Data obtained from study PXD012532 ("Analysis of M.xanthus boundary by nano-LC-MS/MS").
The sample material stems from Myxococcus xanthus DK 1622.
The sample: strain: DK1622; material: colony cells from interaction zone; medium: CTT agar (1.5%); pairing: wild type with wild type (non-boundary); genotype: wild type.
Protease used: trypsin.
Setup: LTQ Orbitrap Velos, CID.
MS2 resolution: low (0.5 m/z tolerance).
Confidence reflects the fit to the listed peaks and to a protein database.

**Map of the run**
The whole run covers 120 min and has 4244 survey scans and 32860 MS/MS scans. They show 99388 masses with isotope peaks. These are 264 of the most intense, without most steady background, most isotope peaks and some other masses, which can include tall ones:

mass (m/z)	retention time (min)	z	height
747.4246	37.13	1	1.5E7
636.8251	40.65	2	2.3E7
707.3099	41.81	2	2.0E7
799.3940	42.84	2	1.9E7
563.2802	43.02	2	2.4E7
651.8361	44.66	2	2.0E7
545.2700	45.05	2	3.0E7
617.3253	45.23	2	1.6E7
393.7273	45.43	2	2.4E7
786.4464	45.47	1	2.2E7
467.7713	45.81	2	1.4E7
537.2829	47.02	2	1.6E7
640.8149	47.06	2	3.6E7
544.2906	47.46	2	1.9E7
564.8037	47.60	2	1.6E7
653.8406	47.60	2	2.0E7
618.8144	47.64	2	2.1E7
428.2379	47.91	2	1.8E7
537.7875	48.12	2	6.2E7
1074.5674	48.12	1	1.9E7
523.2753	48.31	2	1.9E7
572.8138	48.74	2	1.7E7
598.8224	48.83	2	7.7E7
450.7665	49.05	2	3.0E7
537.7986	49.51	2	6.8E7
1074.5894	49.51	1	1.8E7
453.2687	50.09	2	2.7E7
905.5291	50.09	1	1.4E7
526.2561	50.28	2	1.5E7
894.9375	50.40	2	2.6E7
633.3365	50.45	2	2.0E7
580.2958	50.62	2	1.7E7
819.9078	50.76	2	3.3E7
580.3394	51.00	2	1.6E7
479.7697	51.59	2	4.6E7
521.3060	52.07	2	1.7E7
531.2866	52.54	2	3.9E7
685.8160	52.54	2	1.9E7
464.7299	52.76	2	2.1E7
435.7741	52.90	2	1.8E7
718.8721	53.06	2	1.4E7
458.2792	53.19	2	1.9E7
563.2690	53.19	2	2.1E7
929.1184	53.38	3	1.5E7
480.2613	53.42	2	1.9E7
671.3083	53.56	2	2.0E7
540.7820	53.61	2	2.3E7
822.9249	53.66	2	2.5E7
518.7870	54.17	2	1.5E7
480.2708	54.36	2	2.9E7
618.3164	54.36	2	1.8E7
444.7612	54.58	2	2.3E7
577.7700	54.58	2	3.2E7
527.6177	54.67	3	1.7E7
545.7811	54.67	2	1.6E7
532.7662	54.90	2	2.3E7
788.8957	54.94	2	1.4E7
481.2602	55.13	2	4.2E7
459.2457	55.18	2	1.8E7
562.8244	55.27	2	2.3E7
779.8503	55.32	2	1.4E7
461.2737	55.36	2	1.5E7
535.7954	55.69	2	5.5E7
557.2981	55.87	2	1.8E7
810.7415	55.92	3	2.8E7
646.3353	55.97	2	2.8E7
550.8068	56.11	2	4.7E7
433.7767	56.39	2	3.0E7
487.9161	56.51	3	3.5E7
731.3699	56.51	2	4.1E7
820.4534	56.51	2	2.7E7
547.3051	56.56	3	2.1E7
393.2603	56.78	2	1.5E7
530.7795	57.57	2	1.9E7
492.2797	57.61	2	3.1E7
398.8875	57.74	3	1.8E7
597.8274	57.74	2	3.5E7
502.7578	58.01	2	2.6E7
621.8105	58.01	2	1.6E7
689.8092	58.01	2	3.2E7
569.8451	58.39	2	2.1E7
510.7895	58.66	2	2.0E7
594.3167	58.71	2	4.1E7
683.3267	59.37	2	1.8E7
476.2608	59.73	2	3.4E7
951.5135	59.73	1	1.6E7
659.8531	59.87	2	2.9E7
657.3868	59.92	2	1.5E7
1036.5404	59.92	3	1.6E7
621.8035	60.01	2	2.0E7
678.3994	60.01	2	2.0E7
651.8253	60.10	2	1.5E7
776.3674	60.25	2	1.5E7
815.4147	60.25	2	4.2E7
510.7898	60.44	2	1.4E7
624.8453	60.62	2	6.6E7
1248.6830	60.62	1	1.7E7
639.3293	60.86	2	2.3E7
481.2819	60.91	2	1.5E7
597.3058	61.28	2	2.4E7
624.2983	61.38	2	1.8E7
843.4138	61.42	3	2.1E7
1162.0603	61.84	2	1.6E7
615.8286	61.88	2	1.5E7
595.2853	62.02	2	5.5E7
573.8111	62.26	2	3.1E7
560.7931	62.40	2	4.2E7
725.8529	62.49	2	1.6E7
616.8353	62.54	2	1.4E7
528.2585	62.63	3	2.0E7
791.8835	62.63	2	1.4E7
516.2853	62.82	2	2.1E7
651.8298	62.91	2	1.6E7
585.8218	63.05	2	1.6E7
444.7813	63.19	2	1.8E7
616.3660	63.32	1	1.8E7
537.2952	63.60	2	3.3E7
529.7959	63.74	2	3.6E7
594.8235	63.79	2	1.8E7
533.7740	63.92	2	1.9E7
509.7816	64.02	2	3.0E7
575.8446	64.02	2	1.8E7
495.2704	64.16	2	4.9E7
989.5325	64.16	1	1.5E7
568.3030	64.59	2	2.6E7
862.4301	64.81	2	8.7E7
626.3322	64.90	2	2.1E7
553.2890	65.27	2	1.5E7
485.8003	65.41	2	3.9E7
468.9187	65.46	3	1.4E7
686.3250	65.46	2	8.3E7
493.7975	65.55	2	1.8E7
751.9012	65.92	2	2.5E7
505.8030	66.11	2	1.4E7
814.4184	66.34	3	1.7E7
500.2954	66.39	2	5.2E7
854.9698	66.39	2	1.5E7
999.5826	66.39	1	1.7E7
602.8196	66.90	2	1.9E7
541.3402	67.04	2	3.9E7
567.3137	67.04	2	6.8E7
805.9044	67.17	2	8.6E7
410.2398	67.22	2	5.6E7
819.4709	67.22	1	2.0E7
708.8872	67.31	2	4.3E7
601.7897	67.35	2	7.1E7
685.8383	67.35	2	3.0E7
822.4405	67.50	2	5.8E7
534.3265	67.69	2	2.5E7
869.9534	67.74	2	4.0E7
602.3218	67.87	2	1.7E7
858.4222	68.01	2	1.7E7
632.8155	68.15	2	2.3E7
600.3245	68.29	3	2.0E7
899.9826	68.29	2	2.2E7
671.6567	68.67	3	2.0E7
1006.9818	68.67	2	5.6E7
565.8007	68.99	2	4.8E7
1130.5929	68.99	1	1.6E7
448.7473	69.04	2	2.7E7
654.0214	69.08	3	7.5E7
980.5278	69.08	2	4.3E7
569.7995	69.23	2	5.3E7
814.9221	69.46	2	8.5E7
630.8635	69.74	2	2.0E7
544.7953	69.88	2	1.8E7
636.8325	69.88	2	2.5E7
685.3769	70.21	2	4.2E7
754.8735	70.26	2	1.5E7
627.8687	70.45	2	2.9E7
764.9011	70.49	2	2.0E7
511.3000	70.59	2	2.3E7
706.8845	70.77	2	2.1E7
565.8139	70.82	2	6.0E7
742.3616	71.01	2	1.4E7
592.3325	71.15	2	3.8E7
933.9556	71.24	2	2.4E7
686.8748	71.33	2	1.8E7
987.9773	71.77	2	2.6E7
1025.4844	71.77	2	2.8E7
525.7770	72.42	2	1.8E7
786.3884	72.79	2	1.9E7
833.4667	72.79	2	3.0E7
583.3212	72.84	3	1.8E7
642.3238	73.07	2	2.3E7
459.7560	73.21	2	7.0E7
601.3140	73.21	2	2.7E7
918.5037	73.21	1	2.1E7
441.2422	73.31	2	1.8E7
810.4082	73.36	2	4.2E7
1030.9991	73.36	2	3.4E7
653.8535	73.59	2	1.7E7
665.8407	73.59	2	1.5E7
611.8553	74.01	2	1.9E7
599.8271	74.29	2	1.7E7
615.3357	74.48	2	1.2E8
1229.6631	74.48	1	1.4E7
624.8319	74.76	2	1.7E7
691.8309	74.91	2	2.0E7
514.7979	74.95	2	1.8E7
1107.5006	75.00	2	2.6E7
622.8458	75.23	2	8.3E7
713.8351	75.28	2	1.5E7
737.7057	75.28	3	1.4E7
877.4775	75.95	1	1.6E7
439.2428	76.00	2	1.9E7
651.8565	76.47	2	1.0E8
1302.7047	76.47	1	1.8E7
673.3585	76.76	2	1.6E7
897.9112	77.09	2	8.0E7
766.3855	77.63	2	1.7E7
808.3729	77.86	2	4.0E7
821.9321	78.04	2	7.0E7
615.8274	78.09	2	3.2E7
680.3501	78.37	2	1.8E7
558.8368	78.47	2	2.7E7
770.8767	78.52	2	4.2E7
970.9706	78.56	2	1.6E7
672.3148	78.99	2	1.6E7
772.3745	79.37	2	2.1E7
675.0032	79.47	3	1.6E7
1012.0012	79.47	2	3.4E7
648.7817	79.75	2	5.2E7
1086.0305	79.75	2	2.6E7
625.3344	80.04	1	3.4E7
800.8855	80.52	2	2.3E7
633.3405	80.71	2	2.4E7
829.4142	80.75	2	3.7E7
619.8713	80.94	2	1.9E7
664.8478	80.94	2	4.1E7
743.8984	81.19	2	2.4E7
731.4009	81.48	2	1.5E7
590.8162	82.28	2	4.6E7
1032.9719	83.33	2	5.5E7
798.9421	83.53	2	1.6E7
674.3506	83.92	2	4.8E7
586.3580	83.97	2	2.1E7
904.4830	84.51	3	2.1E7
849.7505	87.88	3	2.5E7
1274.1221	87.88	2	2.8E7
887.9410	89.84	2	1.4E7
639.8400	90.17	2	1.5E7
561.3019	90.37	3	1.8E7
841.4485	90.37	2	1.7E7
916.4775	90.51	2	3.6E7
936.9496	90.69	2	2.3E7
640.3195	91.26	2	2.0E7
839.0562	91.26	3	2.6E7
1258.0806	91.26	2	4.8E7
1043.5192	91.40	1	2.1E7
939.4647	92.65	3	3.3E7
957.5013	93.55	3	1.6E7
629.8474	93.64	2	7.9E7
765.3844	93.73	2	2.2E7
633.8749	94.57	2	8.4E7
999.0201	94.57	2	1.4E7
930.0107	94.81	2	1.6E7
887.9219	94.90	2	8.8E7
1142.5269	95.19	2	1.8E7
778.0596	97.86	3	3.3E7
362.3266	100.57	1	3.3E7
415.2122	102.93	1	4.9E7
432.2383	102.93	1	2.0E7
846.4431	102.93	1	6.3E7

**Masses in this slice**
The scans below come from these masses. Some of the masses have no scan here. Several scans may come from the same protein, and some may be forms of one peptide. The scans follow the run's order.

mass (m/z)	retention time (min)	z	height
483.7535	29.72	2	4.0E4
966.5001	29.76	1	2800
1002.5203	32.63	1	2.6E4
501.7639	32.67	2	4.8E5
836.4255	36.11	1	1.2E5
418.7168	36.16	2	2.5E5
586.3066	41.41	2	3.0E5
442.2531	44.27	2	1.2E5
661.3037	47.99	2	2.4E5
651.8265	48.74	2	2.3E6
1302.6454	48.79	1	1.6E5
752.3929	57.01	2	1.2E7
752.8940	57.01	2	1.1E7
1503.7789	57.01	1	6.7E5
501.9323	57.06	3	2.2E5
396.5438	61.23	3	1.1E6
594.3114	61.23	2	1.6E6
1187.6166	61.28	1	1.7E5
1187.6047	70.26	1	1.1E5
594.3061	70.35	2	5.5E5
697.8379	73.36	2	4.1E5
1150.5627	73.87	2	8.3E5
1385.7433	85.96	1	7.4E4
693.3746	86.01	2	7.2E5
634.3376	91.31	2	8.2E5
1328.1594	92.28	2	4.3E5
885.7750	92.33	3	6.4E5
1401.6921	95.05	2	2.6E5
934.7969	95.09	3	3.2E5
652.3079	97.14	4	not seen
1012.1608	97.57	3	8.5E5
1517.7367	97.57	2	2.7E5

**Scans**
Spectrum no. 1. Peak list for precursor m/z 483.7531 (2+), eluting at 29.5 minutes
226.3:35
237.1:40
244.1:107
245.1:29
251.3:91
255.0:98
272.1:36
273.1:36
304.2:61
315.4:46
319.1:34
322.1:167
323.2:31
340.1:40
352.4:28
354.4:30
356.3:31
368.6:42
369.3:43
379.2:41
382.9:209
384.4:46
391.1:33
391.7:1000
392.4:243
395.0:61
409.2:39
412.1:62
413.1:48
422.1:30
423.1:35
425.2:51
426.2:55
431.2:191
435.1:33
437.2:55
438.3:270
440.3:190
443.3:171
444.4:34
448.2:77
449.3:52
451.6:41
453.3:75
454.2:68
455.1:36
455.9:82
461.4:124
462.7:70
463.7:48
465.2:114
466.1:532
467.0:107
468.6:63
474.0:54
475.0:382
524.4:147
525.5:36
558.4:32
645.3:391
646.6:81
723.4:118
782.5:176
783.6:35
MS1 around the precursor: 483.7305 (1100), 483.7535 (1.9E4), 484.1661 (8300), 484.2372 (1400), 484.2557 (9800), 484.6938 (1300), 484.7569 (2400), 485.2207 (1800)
First choice: AIHSDQAPK (almost certain, 99%)
Source protein: Protein DfrA (dfrA, O52178)
What each peak is: 391.7 [y7++] | 645.3 [y6] | 475.0 [precursor-H2O++] | 382.9 [y7-H2O++] | 782.5 [y7] | 443.3 [y4] | 322.1 [b3] | 524.4 [b5] | 723.4 [b7] | 244.1 [y2] | 304.2 [b3-H2O] | 426.2 [y4-NH3] | 315.4 [y3] | 409.2 [b4] | 525.5 [b5 isotope] | 783.6 [y7 isotope] | 444.4 [y4 isotope] | 558.4 [y5]

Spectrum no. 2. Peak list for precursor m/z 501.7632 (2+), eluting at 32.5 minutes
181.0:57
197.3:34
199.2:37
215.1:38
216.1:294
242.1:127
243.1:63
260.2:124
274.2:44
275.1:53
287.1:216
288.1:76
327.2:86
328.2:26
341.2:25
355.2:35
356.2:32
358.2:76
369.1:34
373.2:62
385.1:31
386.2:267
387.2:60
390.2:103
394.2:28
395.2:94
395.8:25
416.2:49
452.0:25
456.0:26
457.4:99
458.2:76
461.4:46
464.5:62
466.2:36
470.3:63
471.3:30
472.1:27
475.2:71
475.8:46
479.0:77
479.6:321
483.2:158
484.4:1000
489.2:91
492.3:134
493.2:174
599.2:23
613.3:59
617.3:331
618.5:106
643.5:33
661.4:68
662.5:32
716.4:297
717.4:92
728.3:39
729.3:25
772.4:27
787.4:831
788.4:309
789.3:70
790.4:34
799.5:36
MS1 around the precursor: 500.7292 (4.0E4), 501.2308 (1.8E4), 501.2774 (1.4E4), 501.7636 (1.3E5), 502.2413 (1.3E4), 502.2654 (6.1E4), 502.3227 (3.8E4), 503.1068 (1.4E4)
First choice: SQAVQVDAGK (almost certain, 99%)
Source protein: Protein DfrA (dfrA, O52178)
What each peak is: 787.4 [y8] | 617.3 [y6] | 788.4 [y8 isotope] | 716.4 [y7] | 216.1 [b2] | 386.2 [b4] | 287.1 [b3] | 618.5 [y6 isotope] | 390.2 [y4] | 717.4 [y7 isotope] | 489.2 [y5] | 358.2 [a4] | 373.2 [y4-NH3] | 387.2 [b4 isotope] | 613.3 [b6] | 275.1 [y3] | 728.3 [b7] | 799.5 [b8] | 369.1 [b4-NH3] | 599.2 [y6-H2O]

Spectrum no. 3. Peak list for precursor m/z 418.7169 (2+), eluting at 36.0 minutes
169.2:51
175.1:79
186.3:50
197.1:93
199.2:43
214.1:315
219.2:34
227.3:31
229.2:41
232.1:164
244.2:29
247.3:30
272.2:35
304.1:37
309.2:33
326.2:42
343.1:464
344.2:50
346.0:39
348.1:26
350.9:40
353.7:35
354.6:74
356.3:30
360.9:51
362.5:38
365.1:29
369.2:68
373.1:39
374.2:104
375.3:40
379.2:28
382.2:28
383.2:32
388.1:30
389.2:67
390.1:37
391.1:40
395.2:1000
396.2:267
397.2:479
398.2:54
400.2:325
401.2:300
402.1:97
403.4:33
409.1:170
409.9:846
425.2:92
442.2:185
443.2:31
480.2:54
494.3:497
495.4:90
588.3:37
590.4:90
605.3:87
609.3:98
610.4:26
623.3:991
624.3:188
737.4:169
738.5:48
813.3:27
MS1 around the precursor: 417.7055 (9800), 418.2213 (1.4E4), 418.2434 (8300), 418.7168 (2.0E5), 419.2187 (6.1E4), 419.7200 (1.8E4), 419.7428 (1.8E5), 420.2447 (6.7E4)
First choice: VNEVYGR (almost certain, 99%)
Source protein: Protein DfrA (dfrA, O52178)
What each peak is: 395.2 [y3] | 623.3 [y5] | 409.9 [precursor-H2O++] | 494.3 [y4] | 343.1 [b3] | 214.1 [b2] | 396.2 [y3 isotope] | 624.3 [y5 isotope] | 442.2 [b4] | 737.4 [y6] | 232.1 [y2] | 197.1 [b2-NH3] | 425.2 [b4-NH3] | 495.4 [y4 isotope] | 605.3 [b5] | 175.1 [y1] | 369.2 [y6++] | 738.5 [y6 isotope] | 326.2 [b3-NH3] | 588.3 [b5-NH3] | 443.2 [b4 isotope]

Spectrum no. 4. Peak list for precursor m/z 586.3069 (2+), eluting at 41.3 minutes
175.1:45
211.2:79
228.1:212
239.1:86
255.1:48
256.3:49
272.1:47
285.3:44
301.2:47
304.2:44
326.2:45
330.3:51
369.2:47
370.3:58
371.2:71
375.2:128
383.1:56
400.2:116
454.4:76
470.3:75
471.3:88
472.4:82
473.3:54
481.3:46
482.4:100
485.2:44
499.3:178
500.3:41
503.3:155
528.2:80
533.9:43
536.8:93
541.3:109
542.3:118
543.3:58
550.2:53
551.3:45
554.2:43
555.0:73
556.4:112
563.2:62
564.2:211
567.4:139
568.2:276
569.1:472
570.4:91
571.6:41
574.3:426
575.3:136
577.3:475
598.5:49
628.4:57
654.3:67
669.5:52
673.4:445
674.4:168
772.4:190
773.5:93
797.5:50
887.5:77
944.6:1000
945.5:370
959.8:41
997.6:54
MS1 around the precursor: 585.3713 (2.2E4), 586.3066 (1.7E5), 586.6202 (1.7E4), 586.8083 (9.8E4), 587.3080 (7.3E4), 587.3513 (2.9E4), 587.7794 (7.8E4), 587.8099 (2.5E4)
First choice: VQGDVVAQAER (almost certain, 99%)
Source protein: Protein DfrA (dfrA, O52178)
What each peak is: 944.6 [y9] | 577.3 [precursor-H2O++] | 673.4 [y6] | 574.3 [y5] | 945.5 [y9 isotope] | 228.1 [b2] | 772.4 [y7] | 499.3 [b5] | 674.4 [y6 isotope] | 503.3 [y4] | 575.3 [y5 isotope] | 375.2 [y3] | 400.2 [b4] | 536.8 [y10++] | 773.5 [y7 isotope] | 471.3 [a5] | 211.2 [b2-NH3] | 887.5 [y8] | 383.1 [b4-NH3] | 997.6 [b10] | 669.5 [b7] | 797.5 [b8] | 598.5 [b6] | 481.3 [b5-H2O] | 175.1 [y1] | 304.2 [y2] | 485.2 [y4-H2O] | 285.3 [b3] | 500.3 [b5 isotope]

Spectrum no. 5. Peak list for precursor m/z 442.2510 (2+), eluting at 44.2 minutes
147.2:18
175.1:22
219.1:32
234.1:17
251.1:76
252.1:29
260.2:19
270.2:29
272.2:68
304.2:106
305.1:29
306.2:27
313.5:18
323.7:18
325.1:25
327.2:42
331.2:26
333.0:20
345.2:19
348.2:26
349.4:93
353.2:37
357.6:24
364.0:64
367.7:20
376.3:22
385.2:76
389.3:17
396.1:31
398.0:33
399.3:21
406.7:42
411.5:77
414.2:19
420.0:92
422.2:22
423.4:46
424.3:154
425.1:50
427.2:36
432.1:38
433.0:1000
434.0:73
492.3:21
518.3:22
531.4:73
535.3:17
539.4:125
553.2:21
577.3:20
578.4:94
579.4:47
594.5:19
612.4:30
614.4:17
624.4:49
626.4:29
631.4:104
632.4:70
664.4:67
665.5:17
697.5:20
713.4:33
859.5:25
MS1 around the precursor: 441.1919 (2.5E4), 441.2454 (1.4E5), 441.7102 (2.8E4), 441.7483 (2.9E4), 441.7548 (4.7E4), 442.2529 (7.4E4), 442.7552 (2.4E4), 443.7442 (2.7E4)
First choice: LGSSPGIPR (almost certain, 98%)
Source protein: NHL repeat protein (MXAN_6584, Q1CY18)
What each peak is: 433.0 [precursor-H2O++] | 424.3 [b5-H2O or y4-H2O] | 539.4 [y5] | 385.2 [y3] | 272.2 [y2] | 327.2 [b4-H2O] | 713.4 [y7] | 612.4 [b7] | 626.4 [y6] | 175.1 [y1]

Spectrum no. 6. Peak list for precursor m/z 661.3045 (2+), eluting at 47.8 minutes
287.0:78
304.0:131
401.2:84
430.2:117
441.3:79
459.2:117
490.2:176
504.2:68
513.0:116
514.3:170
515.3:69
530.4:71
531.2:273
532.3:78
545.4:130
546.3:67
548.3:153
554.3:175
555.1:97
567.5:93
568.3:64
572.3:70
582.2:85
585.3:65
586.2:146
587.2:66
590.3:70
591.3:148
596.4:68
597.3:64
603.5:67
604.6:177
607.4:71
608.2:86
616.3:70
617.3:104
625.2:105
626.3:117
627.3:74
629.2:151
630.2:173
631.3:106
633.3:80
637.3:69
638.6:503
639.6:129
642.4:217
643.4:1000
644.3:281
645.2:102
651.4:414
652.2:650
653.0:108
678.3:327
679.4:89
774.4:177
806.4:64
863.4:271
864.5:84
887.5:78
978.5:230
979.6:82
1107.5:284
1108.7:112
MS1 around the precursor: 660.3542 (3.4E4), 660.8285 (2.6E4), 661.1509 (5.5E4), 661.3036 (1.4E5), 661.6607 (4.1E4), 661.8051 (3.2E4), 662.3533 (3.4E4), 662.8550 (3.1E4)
First choice: LTEDGQSTWER (almost certain, 99%)
Source protein: Transcriptional regulator, MarR family (MXAN_6646, Q1CXW0)
What each peak is: 652.2 [precursor-H2O++] | 678.3 [y5] | 1107.5 [y9] | 863.4 [y7] | 978.5 [y8] | 490.2 [y3] | 554.3 [y9++] | 591.3 [y4] | 304.0 [y2] | 626.3 [b6-H2O] | 459.2 [b4] | 1108.7 [y9 isotope] | 679.4 [y5 isotope] | 864.5 [y7 isotope] | 979.6 [y8 isotope] | 441.3 [b4-H2O] | 287.0 [y2-NH3] | 616.3 [a6] | 806.4 [y6]

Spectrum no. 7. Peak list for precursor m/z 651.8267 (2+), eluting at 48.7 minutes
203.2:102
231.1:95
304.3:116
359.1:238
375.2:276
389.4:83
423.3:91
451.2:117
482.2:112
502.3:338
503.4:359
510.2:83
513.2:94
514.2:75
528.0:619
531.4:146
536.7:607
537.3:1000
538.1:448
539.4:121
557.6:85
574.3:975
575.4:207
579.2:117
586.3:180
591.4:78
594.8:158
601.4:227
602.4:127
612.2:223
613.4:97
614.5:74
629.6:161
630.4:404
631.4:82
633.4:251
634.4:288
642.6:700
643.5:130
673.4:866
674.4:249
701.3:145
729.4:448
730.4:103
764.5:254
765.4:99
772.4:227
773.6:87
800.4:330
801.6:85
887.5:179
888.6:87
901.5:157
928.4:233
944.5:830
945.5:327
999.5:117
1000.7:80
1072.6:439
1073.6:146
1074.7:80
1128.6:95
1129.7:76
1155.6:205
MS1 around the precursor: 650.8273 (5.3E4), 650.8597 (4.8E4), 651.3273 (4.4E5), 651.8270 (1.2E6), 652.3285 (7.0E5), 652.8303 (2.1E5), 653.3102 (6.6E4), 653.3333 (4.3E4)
Relative to scan 4, this peptide measures about 131.04 Da heavier. The peaks in common include scan 4's y3, y4, y5, y6, y7, y8, y9 and y10++. Moved by the same mass: that scan's b2 to 359.1 (b3 here), b5 to 630.4 (b6 here), b6 to 729.4 (b7 here), b7 to 800.4 (b8 here), b8 to 928.4 (b9 here).
First choice: MVQGDVVAQAER (almost certain, 99%)
Source protein: Protein DfrA (dfrA, O52178)
What each peak is: 574.3 [y5] | 673.4 [y6] | 944.5 [y9] | 642.6 [precursor-H2O++] | 536.7 [y10++] | 729.4 [b7] | 1072.6 [y10] | 630.4 [b6] | 503.4 [y4] | 800.4 [b8] | 945.5 [y9 isotope] | 375.2 [y3] | 674.4 [y6 isotope] | 359.1 [b3] | 928.4 [b9] | 772.4 [y7] | 612.2 [b6-H2O] | 575.4 [y5 isotope] | 586.3 [y11++] | 887.5 [y8] | 1073.6 [y10 isotope] | 999.5 [b10] | 304.3 [y2] | 730.4 [b7 isotope] | 203.2 [a2] | 231.1 [b2] | 1128.6 [b11] | 513.2 [b5-H2O] | 888.6 [y8 isotope] | 801.6 [b8 isotope] | 631.4 [b6 isotope] | 1000.7 [b10 isotope] | 1129.7 [b11 isotope]

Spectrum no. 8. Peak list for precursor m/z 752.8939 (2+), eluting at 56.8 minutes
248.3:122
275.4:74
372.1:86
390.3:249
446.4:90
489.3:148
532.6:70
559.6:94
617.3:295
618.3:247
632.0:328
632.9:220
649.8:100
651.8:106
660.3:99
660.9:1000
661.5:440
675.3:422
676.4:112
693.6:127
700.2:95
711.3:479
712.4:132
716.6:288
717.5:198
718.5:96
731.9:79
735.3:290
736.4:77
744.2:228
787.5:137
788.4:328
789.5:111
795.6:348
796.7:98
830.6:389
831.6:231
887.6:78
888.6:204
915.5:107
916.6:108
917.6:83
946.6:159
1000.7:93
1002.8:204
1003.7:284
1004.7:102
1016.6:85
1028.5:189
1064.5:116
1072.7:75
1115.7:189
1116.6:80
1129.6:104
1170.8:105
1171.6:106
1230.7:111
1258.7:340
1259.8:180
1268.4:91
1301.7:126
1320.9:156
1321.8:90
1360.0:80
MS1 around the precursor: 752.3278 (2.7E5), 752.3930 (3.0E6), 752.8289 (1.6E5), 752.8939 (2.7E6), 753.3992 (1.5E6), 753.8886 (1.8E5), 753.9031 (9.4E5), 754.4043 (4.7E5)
Against scan 2, the neutral mass is about 502.26 Da heavier. Shared peaks include that scan's y3, y4, y5, y6, y7 and y8. Shifted by that mass: scan 2's b4 to 888.6 (b9 here), b6 to 1115.7 (b11 here), b7 to 1230.7 (b12 here), b8 to 1301.7 (b13 here).
First choice: AIGPYSQ(+0.98)AVQVDAGK (more likely than not, 80%)
Source protein: Protein DfrA (dfrA, O52178), if the peptide is right
What each peak is: 660.9 [y13++] | 617.3 [y6] | 716.6 [y7] | 1003.7 [y10] | 390.3 [y4] | 744.2 [precursor-H2O++] | 888.6 [b9] | 1115.7 [b11] | 1320.9 [y13] | 489.3 [y5] | 787.5 [y8] | 1301.7 [b13] | 1230.7 [b12] | 916.6 [y9] | 1004.7 [y10 isotope] | 1321.8 [y13 isotope] | 1016.6 [b10] | 1116.6 [b11 isotope] | 275.4 [y3]

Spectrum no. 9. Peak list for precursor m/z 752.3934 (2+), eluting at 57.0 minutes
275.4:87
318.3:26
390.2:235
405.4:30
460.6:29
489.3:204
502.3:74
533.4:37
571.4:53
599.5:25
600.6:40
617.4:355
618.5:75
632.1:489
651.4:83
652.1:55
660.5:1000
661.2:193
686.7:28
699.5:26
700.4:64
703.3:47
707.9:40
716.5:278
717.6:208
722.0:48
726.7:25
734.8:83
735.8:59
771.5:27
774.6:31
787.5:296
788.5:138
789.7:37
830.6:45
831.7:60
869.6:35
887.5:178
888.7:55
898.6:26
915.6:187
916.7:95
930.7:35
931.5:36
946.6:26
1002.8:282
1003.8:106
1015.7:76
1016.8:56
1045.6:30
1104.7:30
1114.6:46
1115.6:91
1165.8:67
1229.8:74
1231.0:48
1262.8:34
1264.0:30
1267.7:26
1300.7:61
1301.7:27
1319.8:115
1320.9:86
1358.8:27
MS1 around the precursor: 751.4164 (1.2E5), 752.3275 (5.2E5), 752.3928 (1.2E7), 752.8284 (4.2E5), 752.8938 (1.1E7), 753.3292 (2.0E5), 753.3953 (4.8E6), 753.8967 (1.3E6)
Compared with scan 2, the neutral mass is about 501.26 Da heavier. The peaks in common include scan 2's y3, y4, y5, y6, y7 and y8. Shifted by that mass: that scan's b4 to 887.5 (b9 here), b6 to 1114.6 (b11 here), b7 to 1229.8 (b12 here), b8 to 1300.7 (b13 here).
First choice: AIGPYSQAVQVDAGK (almost certain, 99%)
Source protein: Protein DfrA (dfrA, O52178)
What each peak is: 660.5 [y13++] | 632.1 [y12++] | 617.4 [y6] | 787.5 [y8] | 1002.8 [y10] | 716.5 [y7] | 390.2 [y4] | 489.3 [y5] | 915.6 [y9] | 887.5 [b9] | 1319.8 [y13] | 1003.8 [y10 isotope] | 916.7 [y9 isotope] | 275.4 [y3] | 1320.9 [y13 isotope] | 651.4 [y13-H2O++] | 1015.7 [b10] | 618.5 [y6 isotope] | 1229.8 [b12] | 502.3 [b5] | 700.4 [b7-NH3] | 1300.7 [b13] | 1016.8 [b10 isotope] | 571.4 [b6-H2O] | 1231.0 [b12 isotope] | 1114.6 [b11] | 869.6 [b9-H2O] | 1262.8 [y12] | 771.5 [b8-NH3] | 898.6 [y9-NH3] | 599.5 [y6-H2O]

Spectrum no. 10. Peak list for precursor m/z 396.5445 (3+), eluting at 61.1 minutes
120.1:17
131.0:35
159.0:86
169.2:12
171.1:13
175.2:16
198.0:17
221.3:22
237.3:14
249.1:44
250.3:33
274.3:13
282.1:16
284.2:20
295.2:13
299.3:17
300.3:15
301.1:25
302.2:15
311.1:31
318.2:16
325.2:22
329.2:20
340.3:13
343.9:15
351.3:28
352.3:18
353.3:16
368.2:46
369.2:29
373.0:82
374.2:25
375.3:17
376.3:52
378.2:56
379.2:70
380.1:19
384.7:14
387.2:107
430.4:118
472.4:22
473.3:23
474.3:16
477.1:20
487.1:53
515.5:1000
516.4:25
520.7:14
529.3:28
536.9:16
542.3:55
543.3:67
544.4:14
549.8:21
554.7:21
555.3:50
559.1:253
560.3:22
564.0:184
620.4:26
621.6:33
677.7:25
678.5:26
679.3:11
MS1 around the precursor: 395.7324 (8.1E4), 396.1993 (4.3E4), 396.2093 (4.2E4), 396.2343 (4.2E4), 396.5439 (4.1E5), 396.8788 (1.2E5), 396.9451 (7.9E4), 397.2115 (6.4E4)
First choice: ASGLDFSHVVR (almost certain, 99%)
Source protein: Protein DfrA (dfrA, O52178)
What each peak is: 515.5 [y9++] | 559.1 [y10++] | 430.4 [y7++] | 159.0 [b2] | 131.0 [a2] | 329.2 [b4]

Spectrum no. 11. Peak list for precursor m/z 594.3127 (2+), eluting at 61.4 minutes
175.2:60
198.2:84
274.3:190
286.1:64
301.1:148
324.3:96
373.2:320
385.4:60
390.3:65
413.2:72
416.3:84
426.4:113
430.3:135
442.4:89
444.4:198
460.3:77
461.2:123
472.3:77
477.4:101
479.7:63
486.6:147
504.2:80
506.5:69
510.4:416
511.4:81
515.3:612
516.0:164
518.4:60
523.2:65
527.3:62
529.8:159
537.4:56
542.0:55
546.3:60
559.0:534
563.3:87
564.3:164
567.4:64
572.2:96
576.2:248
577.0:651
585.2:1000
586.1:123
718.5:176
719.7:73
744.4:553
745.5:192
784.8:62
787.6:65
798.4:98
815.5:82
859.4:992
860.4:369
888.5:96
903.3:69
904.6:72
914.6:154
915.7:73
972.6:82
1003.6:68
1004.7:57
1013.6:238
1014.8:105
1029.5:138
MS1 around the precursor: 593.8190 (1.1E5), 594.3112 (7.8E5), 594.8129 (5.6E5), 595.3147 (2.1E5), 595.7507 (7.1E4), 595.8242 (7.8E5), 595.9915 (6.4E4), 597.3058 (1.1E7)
Same neutral mass as scan 10, at another charge and at about the same time. Shared peaks include scan 10's y7++, y9++ and y10++.
First choice: ASGLDFSHVVR (almost certain, 99%)
Source protein: Protein DfrA (dfrA, O52178)
What each peak is: 585.2 [precursor-H2O++] | 859.4 [y7] | 515.3 [y9++] | 744.4 [y6] | 559.0 [y10++] | 510.4 [y4] | 860.4 [y7 isotope] | 373.2 [y3] | 1013.6 [b10] | 444.4 [b5] | 745.5 [y6 isotope] | 274.3 [y2] | 914.6 [b9] | 301.1 [a4] | 1029.5 [y9] | 430.3 [y7++] | 426.4 [b5-H2O] | 1014.8 [b10 isotope] | 563.3 [a6] | 198.2 [b3-H2O] | 416.3 [a5] | 972.6 [y8] | 815.5 [b8] | 511.4 [y4 isotope] | 915.7 [b9 isotope] | 175.2 [y1]

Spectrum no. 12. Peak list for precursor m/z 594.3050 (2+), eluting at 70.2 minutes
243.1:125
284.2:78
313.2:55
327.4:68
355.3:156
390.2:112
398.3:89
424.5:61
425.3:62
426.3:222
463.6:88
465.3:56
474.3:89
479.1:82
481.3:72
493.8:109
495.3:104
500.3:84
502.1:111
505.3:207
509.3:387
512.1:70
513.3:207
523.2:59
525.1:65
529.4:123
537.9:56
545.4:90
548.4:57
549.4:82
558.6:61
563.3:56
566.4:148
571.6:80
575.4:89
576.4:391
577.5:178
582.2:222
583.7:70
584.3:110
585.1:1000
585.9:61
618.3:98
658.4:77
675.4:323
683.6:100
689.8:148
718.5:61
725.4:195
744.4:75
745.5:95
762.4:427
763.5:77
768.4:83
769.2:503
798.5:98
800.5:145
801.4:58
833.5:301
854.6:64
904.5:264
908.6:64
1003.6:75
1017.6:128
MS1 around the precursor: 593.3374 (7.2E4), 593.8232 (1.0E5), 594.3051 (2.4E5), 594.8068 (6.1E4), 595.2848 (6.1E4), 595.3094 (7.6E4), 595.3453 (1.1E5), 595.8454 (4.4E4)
First choice: AVLAASGLDFSH (almost certain, 99%)
Source protein: Protein DfrA (dfrA, O52178)
What each peak is: 585.1 [precursor-H2O++] | 762.4 [y7] | 509.3 [y10++] | 675.4 [y6] | 833.5 [y8] | 904.5 [y9] | 426.3 [b5] | 505.3 [y4] | 513.3 [b6] | 355.3 [b4] | 1017.6 [y10] | 243.1 [y2] | 390.2 [y3] | 495.3 [b6-H2O] | 683.6 [b8] | 798.5 [b9] | 618.3 [y5] | 398.3 [a5] | 284.2 [b3] | 763.5 [y7 isotope] | 744.4 [y7-H2O] | 327.4 [a4]

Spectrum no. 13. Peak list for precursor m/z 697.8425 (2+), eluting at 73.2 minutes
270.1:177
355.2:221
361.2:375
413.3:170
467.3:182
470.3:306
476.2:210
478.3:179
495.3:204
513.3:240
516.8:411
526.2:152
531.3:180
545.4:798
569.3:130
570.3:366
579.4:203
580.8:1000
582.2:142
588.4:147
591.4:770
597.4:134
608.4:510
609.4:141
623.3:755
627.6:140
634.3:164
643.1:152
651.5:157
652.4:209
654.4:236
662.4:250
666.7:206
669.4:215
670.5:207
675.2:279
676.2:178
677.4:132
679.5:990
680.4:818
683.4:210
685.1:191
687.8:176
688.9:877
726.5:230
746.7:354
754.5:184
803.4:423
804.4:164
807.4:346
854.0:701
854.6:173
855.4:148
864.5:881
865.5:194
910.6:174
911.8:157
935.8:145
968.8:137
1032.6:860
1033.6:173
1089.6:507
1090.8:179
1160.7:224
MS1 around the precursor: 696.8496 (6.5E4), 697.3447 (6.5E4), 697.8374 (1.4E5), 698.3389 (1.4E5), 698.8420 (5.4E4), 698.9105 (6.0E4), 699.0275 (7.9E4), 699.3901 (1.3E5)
First choice: SFAGPAGLAFDGER (almost certain, 99%)
Source protein: NHL repeat protein (MXAN_6584, Q1CY18)
What each peak is: 580.8 [y12++] | 864.5 [y8] | 688.9 [precursor-H2O++] | 1032.6 [y10] | 545.4 [y11++] | 623.3 [y5] | 1089.6 [y11] | 516.8 [y10++] | 361.2 [y3] | 807.4 [y7] | 513.3 [b6-H2O] | 654.4 [y13++] | 1160.7 [y12] | 476.2 [y4] | 683.4 [b8-H2O] | 865.5 [y8 isotope] | 754.5 [b9-H2O] | 531.3 [b6] | 1090.8 [y11 isotope] | 1033.6 [y10 isotope] | 588.4 [b7]

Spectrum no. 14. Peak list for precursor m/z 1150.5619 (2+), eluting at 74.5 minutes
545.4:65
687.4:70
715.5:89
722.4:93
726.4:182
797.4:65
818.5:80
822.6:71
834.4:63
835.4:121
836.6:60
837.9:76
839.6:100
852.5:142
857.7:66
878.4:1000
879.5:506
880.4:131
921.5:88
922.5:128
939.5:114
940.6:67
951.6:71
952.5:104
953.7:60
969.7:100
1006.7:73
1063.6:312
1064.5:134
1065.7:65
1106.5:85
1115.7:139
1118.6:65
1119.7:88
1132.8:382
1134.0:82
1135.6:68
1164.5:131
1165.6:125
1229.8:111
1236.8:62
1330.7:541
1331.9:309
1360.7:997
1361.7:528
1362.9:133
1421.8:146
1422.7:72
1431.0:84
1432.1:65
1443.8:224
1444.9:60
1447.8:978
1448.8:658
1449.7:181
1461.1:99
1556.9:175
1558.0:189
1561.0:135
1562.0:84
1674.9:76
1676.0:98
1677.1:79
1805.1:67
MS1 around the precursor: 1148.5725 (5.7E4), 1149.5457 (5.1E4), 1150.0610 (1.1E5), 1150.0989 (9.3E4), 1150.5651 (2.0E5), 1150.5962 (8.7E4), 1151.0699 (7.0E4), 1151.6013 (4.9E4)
First choice: none found

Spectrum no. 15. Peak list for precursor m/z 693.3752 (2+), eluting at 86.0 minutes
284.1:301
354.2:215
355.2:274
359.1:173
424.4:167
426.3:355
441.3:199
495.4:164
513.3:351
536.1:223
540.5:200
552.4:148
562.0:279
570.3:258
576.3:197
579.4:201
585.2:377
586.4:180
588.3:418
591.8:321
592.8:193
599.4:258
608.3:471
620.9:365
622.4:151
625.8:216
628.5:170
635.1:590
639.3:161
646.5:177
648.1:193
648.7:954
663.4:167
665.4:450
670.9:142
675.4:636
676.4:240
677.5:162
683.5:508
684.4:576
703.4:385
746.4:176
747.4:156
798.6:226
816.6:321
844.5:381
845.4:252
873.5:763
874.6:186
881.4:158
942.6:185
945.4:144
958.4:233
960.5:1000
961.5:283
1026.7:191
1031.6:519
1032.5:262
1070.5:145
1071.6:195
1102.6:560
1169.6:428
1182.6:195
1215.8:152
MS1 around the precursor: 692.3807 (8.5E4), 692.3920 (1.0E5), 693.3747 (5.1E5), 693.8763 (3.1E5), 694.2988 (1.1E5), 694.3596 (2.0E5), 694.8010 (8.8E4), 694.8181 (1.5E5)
Relative to scan 12, this peptide measures about 198.14 Da heavier. Shared peaks include that scan's b3, b4, b5, b6, b8 and b9. Shifted by that mass: scan 12's y2 to 441.3 (y4 here), y3 to 588.3 (y5 here), y4 to 703.4 (y6 here), y5 to 816.6 (y7 here), y6 to 873.5 (y8 here).
First choice: AVLAASGLDFSHVV (almost certain, 99%)
Source protein: Protein DfrA (dfrA, O52178)
What each peak is: 960.5 [y9] | 873.5 [y8] | 635.1 [b13++] | 684.4 [precursor-H2O++] | 1102.6 [y11] | 1031.6 [y10] | 683.5 [b8] | 608.3 [y12++] | 665.4 [b8-H2O] | 1169.6 [b12] | 588.3 [y5] | 703.4 [y6] | 426.3 [b5] | 513.3 [b6] | 816.6 [y7] | 284.1 [b3] | 961.5 [y9 isotope] | 355.2 [b4] | 570.3 [b7] | 798.6 [b9] | 354.2 [y3] | 441.3 [y4] | 874.6 [y8 isotope] | 495.4 [b6-H2O] | 945.4 [b10]

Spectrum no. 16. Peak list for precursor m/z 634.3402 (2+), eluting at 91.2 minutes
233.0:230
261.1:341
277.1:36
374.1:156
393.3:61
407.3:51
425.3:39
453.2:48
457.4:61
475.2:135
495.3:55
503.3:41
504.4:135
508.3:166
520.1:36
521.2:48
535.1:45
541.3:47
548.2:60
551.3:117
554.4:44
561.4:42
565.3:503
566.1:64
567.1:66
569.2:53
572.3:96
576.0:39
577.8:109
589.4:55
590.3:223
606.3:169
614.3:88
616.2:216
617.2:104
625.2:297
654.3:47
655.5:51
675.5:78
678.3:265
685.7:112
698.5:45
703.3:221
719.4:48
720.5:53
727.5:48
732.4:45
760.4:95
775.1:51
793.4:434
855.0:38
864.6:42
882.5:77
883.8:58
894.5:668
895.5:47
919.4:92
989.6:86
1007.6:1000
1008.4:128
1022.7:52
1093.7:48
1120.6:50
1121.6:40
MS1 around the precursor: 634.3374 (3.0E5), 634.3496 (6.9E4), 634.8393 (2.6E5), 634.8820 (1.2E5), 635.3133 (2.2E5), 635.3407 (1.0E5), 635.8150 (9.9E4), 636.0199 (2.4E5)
First choice: IFLTDLGDFAR (almost certain, 99%)
Source protein: Protein DfrA (dfrA, O52178)
What each peak is: 1007.6 [y9] | 894.5 [y8] | 565.3 [y5] | 793.4 [y7] | 261.1 [b2] | 625.2 [precursor-H2O++] | 678.3 [y6] | 233.0 [a2] | 590.3 [b5] | 703.3 [b6] | 508.3 [y4] | 374.1 [b3] | 475.2 [b4] | 504.4 [y9++] | 1008.4 [y9 isotope] | 577.8 [y10++] | 572.3 [b5-H2O] | 760.4 [b7] | 989.6 [y9-H2O] | 566.1 [y5 isotope] | 393.3 [y3] | 457.4 [b4-H2O] | 548.2 [y5-NH3] | 895.5 [y8 isotope] | 732.4 [a7]

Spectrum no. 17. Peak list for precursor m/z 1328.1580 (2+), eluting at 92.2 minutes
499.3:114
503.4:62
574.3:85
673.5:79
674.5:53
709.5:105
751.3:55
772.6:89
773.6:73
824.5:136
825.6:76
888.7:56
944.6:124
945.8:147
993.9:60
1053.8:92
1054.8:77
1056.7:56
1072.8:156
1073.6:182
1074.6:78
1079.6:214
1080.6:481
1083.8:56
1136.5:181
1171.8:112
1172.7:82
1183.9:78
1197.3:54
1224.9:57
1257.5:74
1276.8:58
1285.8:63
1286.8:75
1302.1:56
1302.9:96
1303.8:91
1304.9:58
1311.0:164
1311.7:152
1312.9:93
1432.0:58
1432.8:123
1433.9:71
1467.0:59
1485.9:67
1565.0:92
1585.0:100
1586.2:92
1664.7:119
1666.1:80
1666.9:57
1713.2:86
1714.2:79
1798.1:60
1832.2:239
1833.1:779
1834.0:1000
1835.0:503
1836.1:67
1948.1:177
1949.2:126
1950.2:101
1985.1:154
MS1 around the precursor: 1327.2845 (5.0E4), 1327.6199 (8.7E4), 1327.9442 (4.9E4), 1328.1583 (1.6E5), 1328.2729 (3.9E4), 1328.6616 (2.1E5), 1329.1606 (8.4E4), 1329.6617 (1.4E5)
Compared with scan 7, this peptide measures about 1352.66 Da heavier. Shared peaks include scan 7's y4, y5, y6, y7, y9 and y10.
First choice: LSGQIPLDPATMEMVQGDVVAQAER (almost certain, 99%)
Source protein: Protein DfrA (dfrA, O52178)
What each peak is: 1832.2 [y17] | 1072.8 [y10] | 824.5 [b8] | 944.6 [y9] | 499.3 [b5] | 1171.8 [y11] | 709.5 [b7] | 1302.9 [y12] | 1303.8 [y12 isotope] | 772.6 [y7] | 574.3 [y5] | 1172.7 [y11 isotope] | 673.5 [y6] | 825.6 [b8 isotope] | 1285.8 [y12-NH3] | 503.4 [y4] | 1467.0 [b14-H2O] | 1432.0 [y13] | 1224.9 [b12]

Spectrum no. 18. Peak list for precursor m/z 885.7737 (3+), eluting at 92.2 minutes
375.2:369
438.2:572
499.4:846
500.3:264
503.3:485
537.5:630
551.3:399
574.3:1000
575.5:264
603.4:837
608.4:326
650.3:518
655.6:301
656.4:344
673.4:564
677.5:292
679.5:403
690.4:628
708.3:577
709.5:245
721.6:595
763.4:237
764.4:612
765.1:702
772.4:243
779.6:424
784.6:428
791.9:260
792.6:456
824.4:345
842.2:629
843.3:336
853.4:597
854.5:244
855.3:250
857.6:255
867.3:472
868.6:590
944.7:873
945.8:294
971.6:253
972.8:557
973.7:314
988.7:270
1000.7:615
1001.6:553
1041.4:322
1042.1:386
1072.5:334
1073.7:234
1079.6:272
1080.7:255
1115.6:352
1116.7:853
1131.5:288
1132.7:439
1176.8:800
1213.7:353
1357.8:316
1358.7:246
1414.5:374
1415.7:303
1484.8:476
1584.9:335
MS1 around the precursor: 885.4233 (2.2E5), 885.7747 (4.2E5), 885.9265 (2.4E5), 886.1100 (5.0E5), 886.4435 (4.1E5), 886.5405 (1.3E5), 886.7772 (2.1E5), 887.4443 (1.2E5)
The same neutral mass as scan 17, at another charge and at about the same time. Shared peaks include scan 17's b5, b8, y4, y5, y6, y7, y9 and y10.
First choice: LSGQIPLDPATMEMVQGDVVAQAER (highly likely, 90%)
Source protein: Protein DfrA (dfrA, O52178)
What each peak is: 574.3 [y5] | 944.7 [y9] | 499.4 [b5] | 1176.8 [b23++] | 673.4 [y6] | 503.3 [y4] | 1484.8 [b14] | 792.6 [b15++] | 375.2 [y3] | 824.4 [b8] | 1072.5 [y10] | 945.8 [y9 isotope] | 677.5 [b13++] | 500.3 [b5 isotope] | 575.5 [y5 isotope] | 772.4 [y7] | 1073.7 [y10 isotope]

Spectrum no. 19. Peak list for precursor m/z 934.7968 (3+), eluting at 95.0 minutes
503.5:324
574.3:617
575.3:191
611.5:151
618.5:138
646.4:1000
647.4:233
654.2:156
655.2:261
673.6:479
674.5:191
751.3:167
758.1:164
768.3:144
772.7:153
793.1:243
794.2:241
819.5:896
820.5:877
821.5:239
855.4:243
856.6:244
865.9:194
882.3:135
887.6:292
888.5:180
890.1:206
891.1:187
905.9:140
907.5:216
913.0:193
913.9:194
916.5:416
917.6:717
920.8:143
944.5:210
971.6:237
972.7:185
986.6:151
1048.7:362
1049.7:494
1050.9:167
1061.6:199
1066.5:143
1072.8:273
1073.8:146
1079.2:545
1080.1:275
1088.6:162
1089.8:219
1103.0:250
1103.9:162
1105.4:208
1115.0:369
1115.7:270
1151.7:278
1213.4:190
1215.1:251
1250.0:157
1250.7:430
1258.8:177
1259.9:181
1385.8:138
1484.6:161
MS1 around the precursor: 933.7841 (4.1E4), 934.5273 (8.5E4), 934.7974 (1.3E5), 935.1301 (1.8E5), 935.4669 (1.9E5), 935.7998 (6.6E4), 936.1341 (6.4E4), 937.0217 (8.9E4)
Relative to scan 17, the neutral mass is about 147.07 Da heavier. The peaks in common include that scan's y4, y5, y6, y7, y9 and y10. Moved by the same mass: scan 17's b5 to 646.4 (b6 here), b7 to 856.6 (b8 here), b8 to 971.6 (b9 here).
First choice: FLSGQIPLDPATMEMVQGDVVAQAER (highly likely, 90%)
Source protein: Protein DfrA (dfrA, O52178)
What each peak is: 646.4 [b6] | 574.3 [y5] | 1079.2 [y20++] | 673.6 [y6] | 916.5 [y17++] | 1115.0 [b21++] | 503.5 [y4] | 887.6 [y8] | 1072.8 [y10] | 1215.1 [b23++] | 856.6 [b8] | 971.6 [b9] | 647.4 [b6 isotope] | 944.5 [y9] | 575.3 [y5 isotope] | 674.5 [y6 isotope] | 972.7 [b9 isotope] | 888.5 [y8 isotope] | 751.3 [b14++] | 772.7 [y7] | 1073.8 [y10 isotope]

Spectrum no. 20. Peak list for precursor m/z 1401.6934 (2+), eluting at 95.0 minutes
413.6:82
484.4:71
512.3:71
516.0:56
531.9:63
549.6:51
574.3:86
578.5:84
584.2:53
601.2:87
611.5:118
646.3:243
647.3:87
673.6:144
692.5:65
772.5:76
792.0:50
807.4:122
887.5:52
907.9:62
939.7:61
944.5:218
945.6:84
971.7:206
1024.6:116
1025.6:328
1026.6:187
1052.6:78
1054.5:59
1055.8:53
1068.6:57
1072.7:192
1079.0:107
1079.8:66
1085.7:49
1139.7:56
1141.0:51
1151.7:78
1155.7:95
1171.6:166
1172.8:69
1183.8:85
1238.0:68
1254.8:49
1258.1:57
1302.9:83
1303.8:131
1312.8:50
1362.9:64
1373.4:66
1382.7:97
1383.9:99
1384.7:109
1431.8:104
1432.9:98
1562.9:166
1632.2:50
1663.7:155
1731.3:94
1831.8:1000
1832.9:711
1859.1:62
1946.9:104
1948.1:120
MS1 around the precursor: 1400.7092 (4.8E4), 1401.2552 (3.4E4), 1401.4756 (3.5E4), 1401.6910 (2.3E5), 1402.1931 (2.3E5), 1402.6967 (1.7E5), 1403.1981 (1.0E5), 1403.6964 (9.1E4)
Same neutral mass as scan 19, at another charge and at about the same time. Shared peaks include scan 19's b9, y5, y6, y7, y8, y9, y10 and y20++.
First choice: FLSGQIPLDPATMEMVQGDVVAQAER (almost certain, 99%)
Source protein: Protein DfrA (dfrA, O52178)
What each peak is: 1831.8 [y17] | 1832.9 [y17 isotope] | 646.3 [b6] | 944.5 [y9] | 971.7 [b9] | 1072.7 [y10] | 1562.9 [y14] | 1171.6 [y11] | 1663.7 [y15] | 673.6 [y6] | 1948.1 [y18 isotope] | 1079.0 [y20++] | 1946.9 [y18] | 1431.8 [y13] | 1432.9 [y13 isotope] | 647.3 [b6 isotope] | 574.3 [y5] | 945.6 [y9 isotope] | 1302.9 [y12] | 772.5 [y7] | 1859.1 [b17] | 1054.5 [y10-H2O] | 1068.6 [b10] | 1139.7 [b11] | 887.5 [y8]

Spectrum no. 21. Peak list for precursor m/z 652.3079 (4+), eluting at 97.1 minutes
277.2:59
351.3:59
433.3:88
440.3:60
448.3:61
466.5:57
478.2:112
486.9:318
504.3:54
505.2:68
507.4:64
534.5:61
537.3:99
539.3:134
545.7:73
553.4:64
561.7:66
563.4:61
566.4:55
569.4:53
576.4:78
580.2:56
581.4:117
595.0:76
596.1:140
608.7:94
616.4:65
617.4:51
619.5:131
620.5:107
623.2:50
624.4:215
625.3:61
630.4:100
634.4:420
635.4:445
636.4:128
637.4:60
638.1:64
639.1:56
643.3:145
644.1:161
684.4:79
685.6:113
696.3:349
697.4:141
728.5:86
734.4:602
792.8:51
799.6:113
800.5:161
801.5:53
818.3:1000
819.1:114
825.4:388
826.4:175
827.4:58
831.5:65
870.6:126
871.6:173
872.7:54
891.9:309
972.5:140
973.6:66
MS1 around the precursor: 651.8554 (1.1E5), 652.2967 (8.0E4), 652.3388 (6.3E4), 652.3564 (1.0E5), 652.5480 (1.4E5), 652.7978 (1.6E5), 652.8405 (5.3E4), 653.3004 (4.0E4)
First choice: none found

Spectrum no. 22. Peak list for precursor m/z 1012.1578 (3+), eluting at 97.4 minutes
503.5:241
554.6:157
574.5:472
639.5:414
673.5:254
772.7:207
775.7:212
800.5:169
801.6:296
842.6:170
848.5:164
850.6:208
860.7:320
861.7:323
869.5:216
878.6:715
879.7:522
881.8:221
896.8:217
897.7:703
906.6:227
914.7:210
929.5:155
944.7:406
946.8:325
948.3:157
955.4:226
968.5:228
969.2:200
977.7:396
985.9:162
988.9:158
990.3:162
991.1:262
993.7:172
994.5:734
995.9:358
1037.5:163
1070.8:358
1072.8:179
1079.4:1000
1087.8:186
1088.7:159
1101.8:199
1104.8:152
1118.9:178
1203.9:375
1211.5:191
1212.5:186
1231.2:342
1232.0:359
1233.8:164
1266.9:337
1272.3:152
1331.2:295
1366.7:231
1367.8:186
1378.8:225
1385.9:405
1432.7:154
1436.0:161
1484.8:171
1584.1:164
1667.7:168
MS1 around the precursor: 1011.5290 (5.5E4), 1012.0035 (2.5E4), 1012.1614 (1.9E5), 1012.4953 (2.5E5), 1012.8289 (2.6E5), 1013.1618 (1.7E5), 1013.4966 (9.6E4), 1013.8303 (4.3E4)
Relative to scan 20, the neutral mass is about 232.08 Da heavier. Recurring here: scan 20's y5, y6, y7, y9, y10 and y20++. Shifted by that mass: scan 20's b6 to 878.6 (b8 here), b9 to 1203.9 (b11 here).
First choice: MTFLSGQIPLDPATMEMVQGDVVAQAER (highly likely, 90%)
Source protein: Protein DfrA (dfrA, O52178)
What each peak is: 1079.4 [y20++] | 878.6 [b8] | 574.5 [y5] | 944.7 [y9] | 1203.9 [b11] | 1070.8 [b10-H2O] | 1231.2 [b23++] | 1266.9 [b24++] | 673.5 [y6] | 503.5 [y4] | 869.5 [y8-H2O] | 850.6 [a8] | 772.7 [y7] | 1072.8 [y10]

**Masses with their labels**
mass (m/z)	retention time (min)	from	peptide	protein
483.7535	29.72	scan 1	AIHSDQAPK	dfrA
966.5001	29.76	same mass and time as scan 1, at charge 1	AIHSDQAPK	dfrA
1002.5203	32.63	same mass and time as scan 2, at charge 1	SQAVQVDAGK	dfrA
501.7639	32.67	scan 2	SQAVQVDAGK	dfrA
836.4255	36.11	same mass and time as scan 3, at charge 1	VNEVYGR	dfrA
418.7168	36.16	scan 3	VNEVYGR	dfrA
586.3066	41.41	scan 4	VQGDVVAQAER	dfrA
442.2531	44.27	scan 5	LGSSPGIPR	NHL repeat protein (Q1CY18)
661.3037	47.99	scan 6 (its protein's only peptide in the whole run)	LTEDGQSTWER	Transcriptional regulator, MarR family (Q1CXW0) (rests on one peptide)
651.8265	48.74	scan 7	MVQGDVVAQAER	dfrA
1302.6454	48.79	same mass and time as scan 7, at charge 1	MVQGDVVAQAER	dfrA
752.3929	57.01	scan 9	AIGPYSQAVQVDAGK	dfrA
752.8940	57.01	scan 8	AIGPYSQ(+0.98)AVQVDAGK (uncertain)	dfrA, if the peptide is right
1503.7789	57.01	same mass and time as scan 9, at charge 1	AIGPYSQAVQVDAGK	dfrA
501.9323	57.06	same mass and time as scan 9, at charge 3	AIGPYSQAVQVDAGK	dfrA
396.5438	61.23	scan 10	ASGLDFSHVVR	dfrA
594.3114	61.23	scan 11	ASGLDFSHVVR	dfrA
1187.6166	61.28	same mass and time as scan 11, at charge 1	ASGLDFSHVVR	dfrA
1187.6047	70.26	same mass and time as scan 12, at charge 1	AVLAASGLDFSH	dfrA
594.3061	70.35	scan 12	AVLAASGLDFSH	dfrA
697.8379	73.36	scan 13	SFAGPAGLAFDGER	NHL repeat protein (Q1CY18)
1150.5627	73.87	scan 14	no label	-
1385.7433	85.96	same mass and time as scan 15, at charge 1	AVLAASGLDFSHVV	dfrA
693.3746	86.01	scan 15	AVLAASGLDFSHVV	dfrA
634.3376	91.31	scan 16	IFLTDLGDFAR	dfrA
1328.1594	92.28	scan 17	LSGQIPLDPATMEMVQGDVVAQAER	dfrA
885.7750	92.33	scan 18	LSGQIPLDPATMEMVQGDVVAQAER	dfrA
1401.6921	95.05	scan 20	FLSGQIPLDPATMEMVQGDVVAQAER	dfrA
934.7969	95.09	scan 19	FLSGQIPLDPATMEMVQGDVVAQAER	dfrA
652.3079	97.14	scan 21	no label	-
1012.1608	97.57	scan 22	MTFLSGQIPLDPATMEMVQGDVVAQAER	dfrA
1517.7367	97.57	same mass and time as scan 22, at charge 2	MTFLSGQIPLDPATMEMVQGDVVAQAER	dfrA

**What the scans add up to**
- Scans 1, 2, 3, 4, 7, 9, 10, 11, 12, 15, 16, 17, 18, 19, 20 and 22: 13 peptides of Protein DfrA (dfrA, O52178). These scans cover residues 8-59, 66-80 and 83-100 of its 131 residues. Scan 8 may belong here too.
- Scans 5 and 13: 2 peptides of NHL repeat protein (MXAN_6584, Q1CY18). These scans cover residues 201-209 and 362-375 of its 481 residues.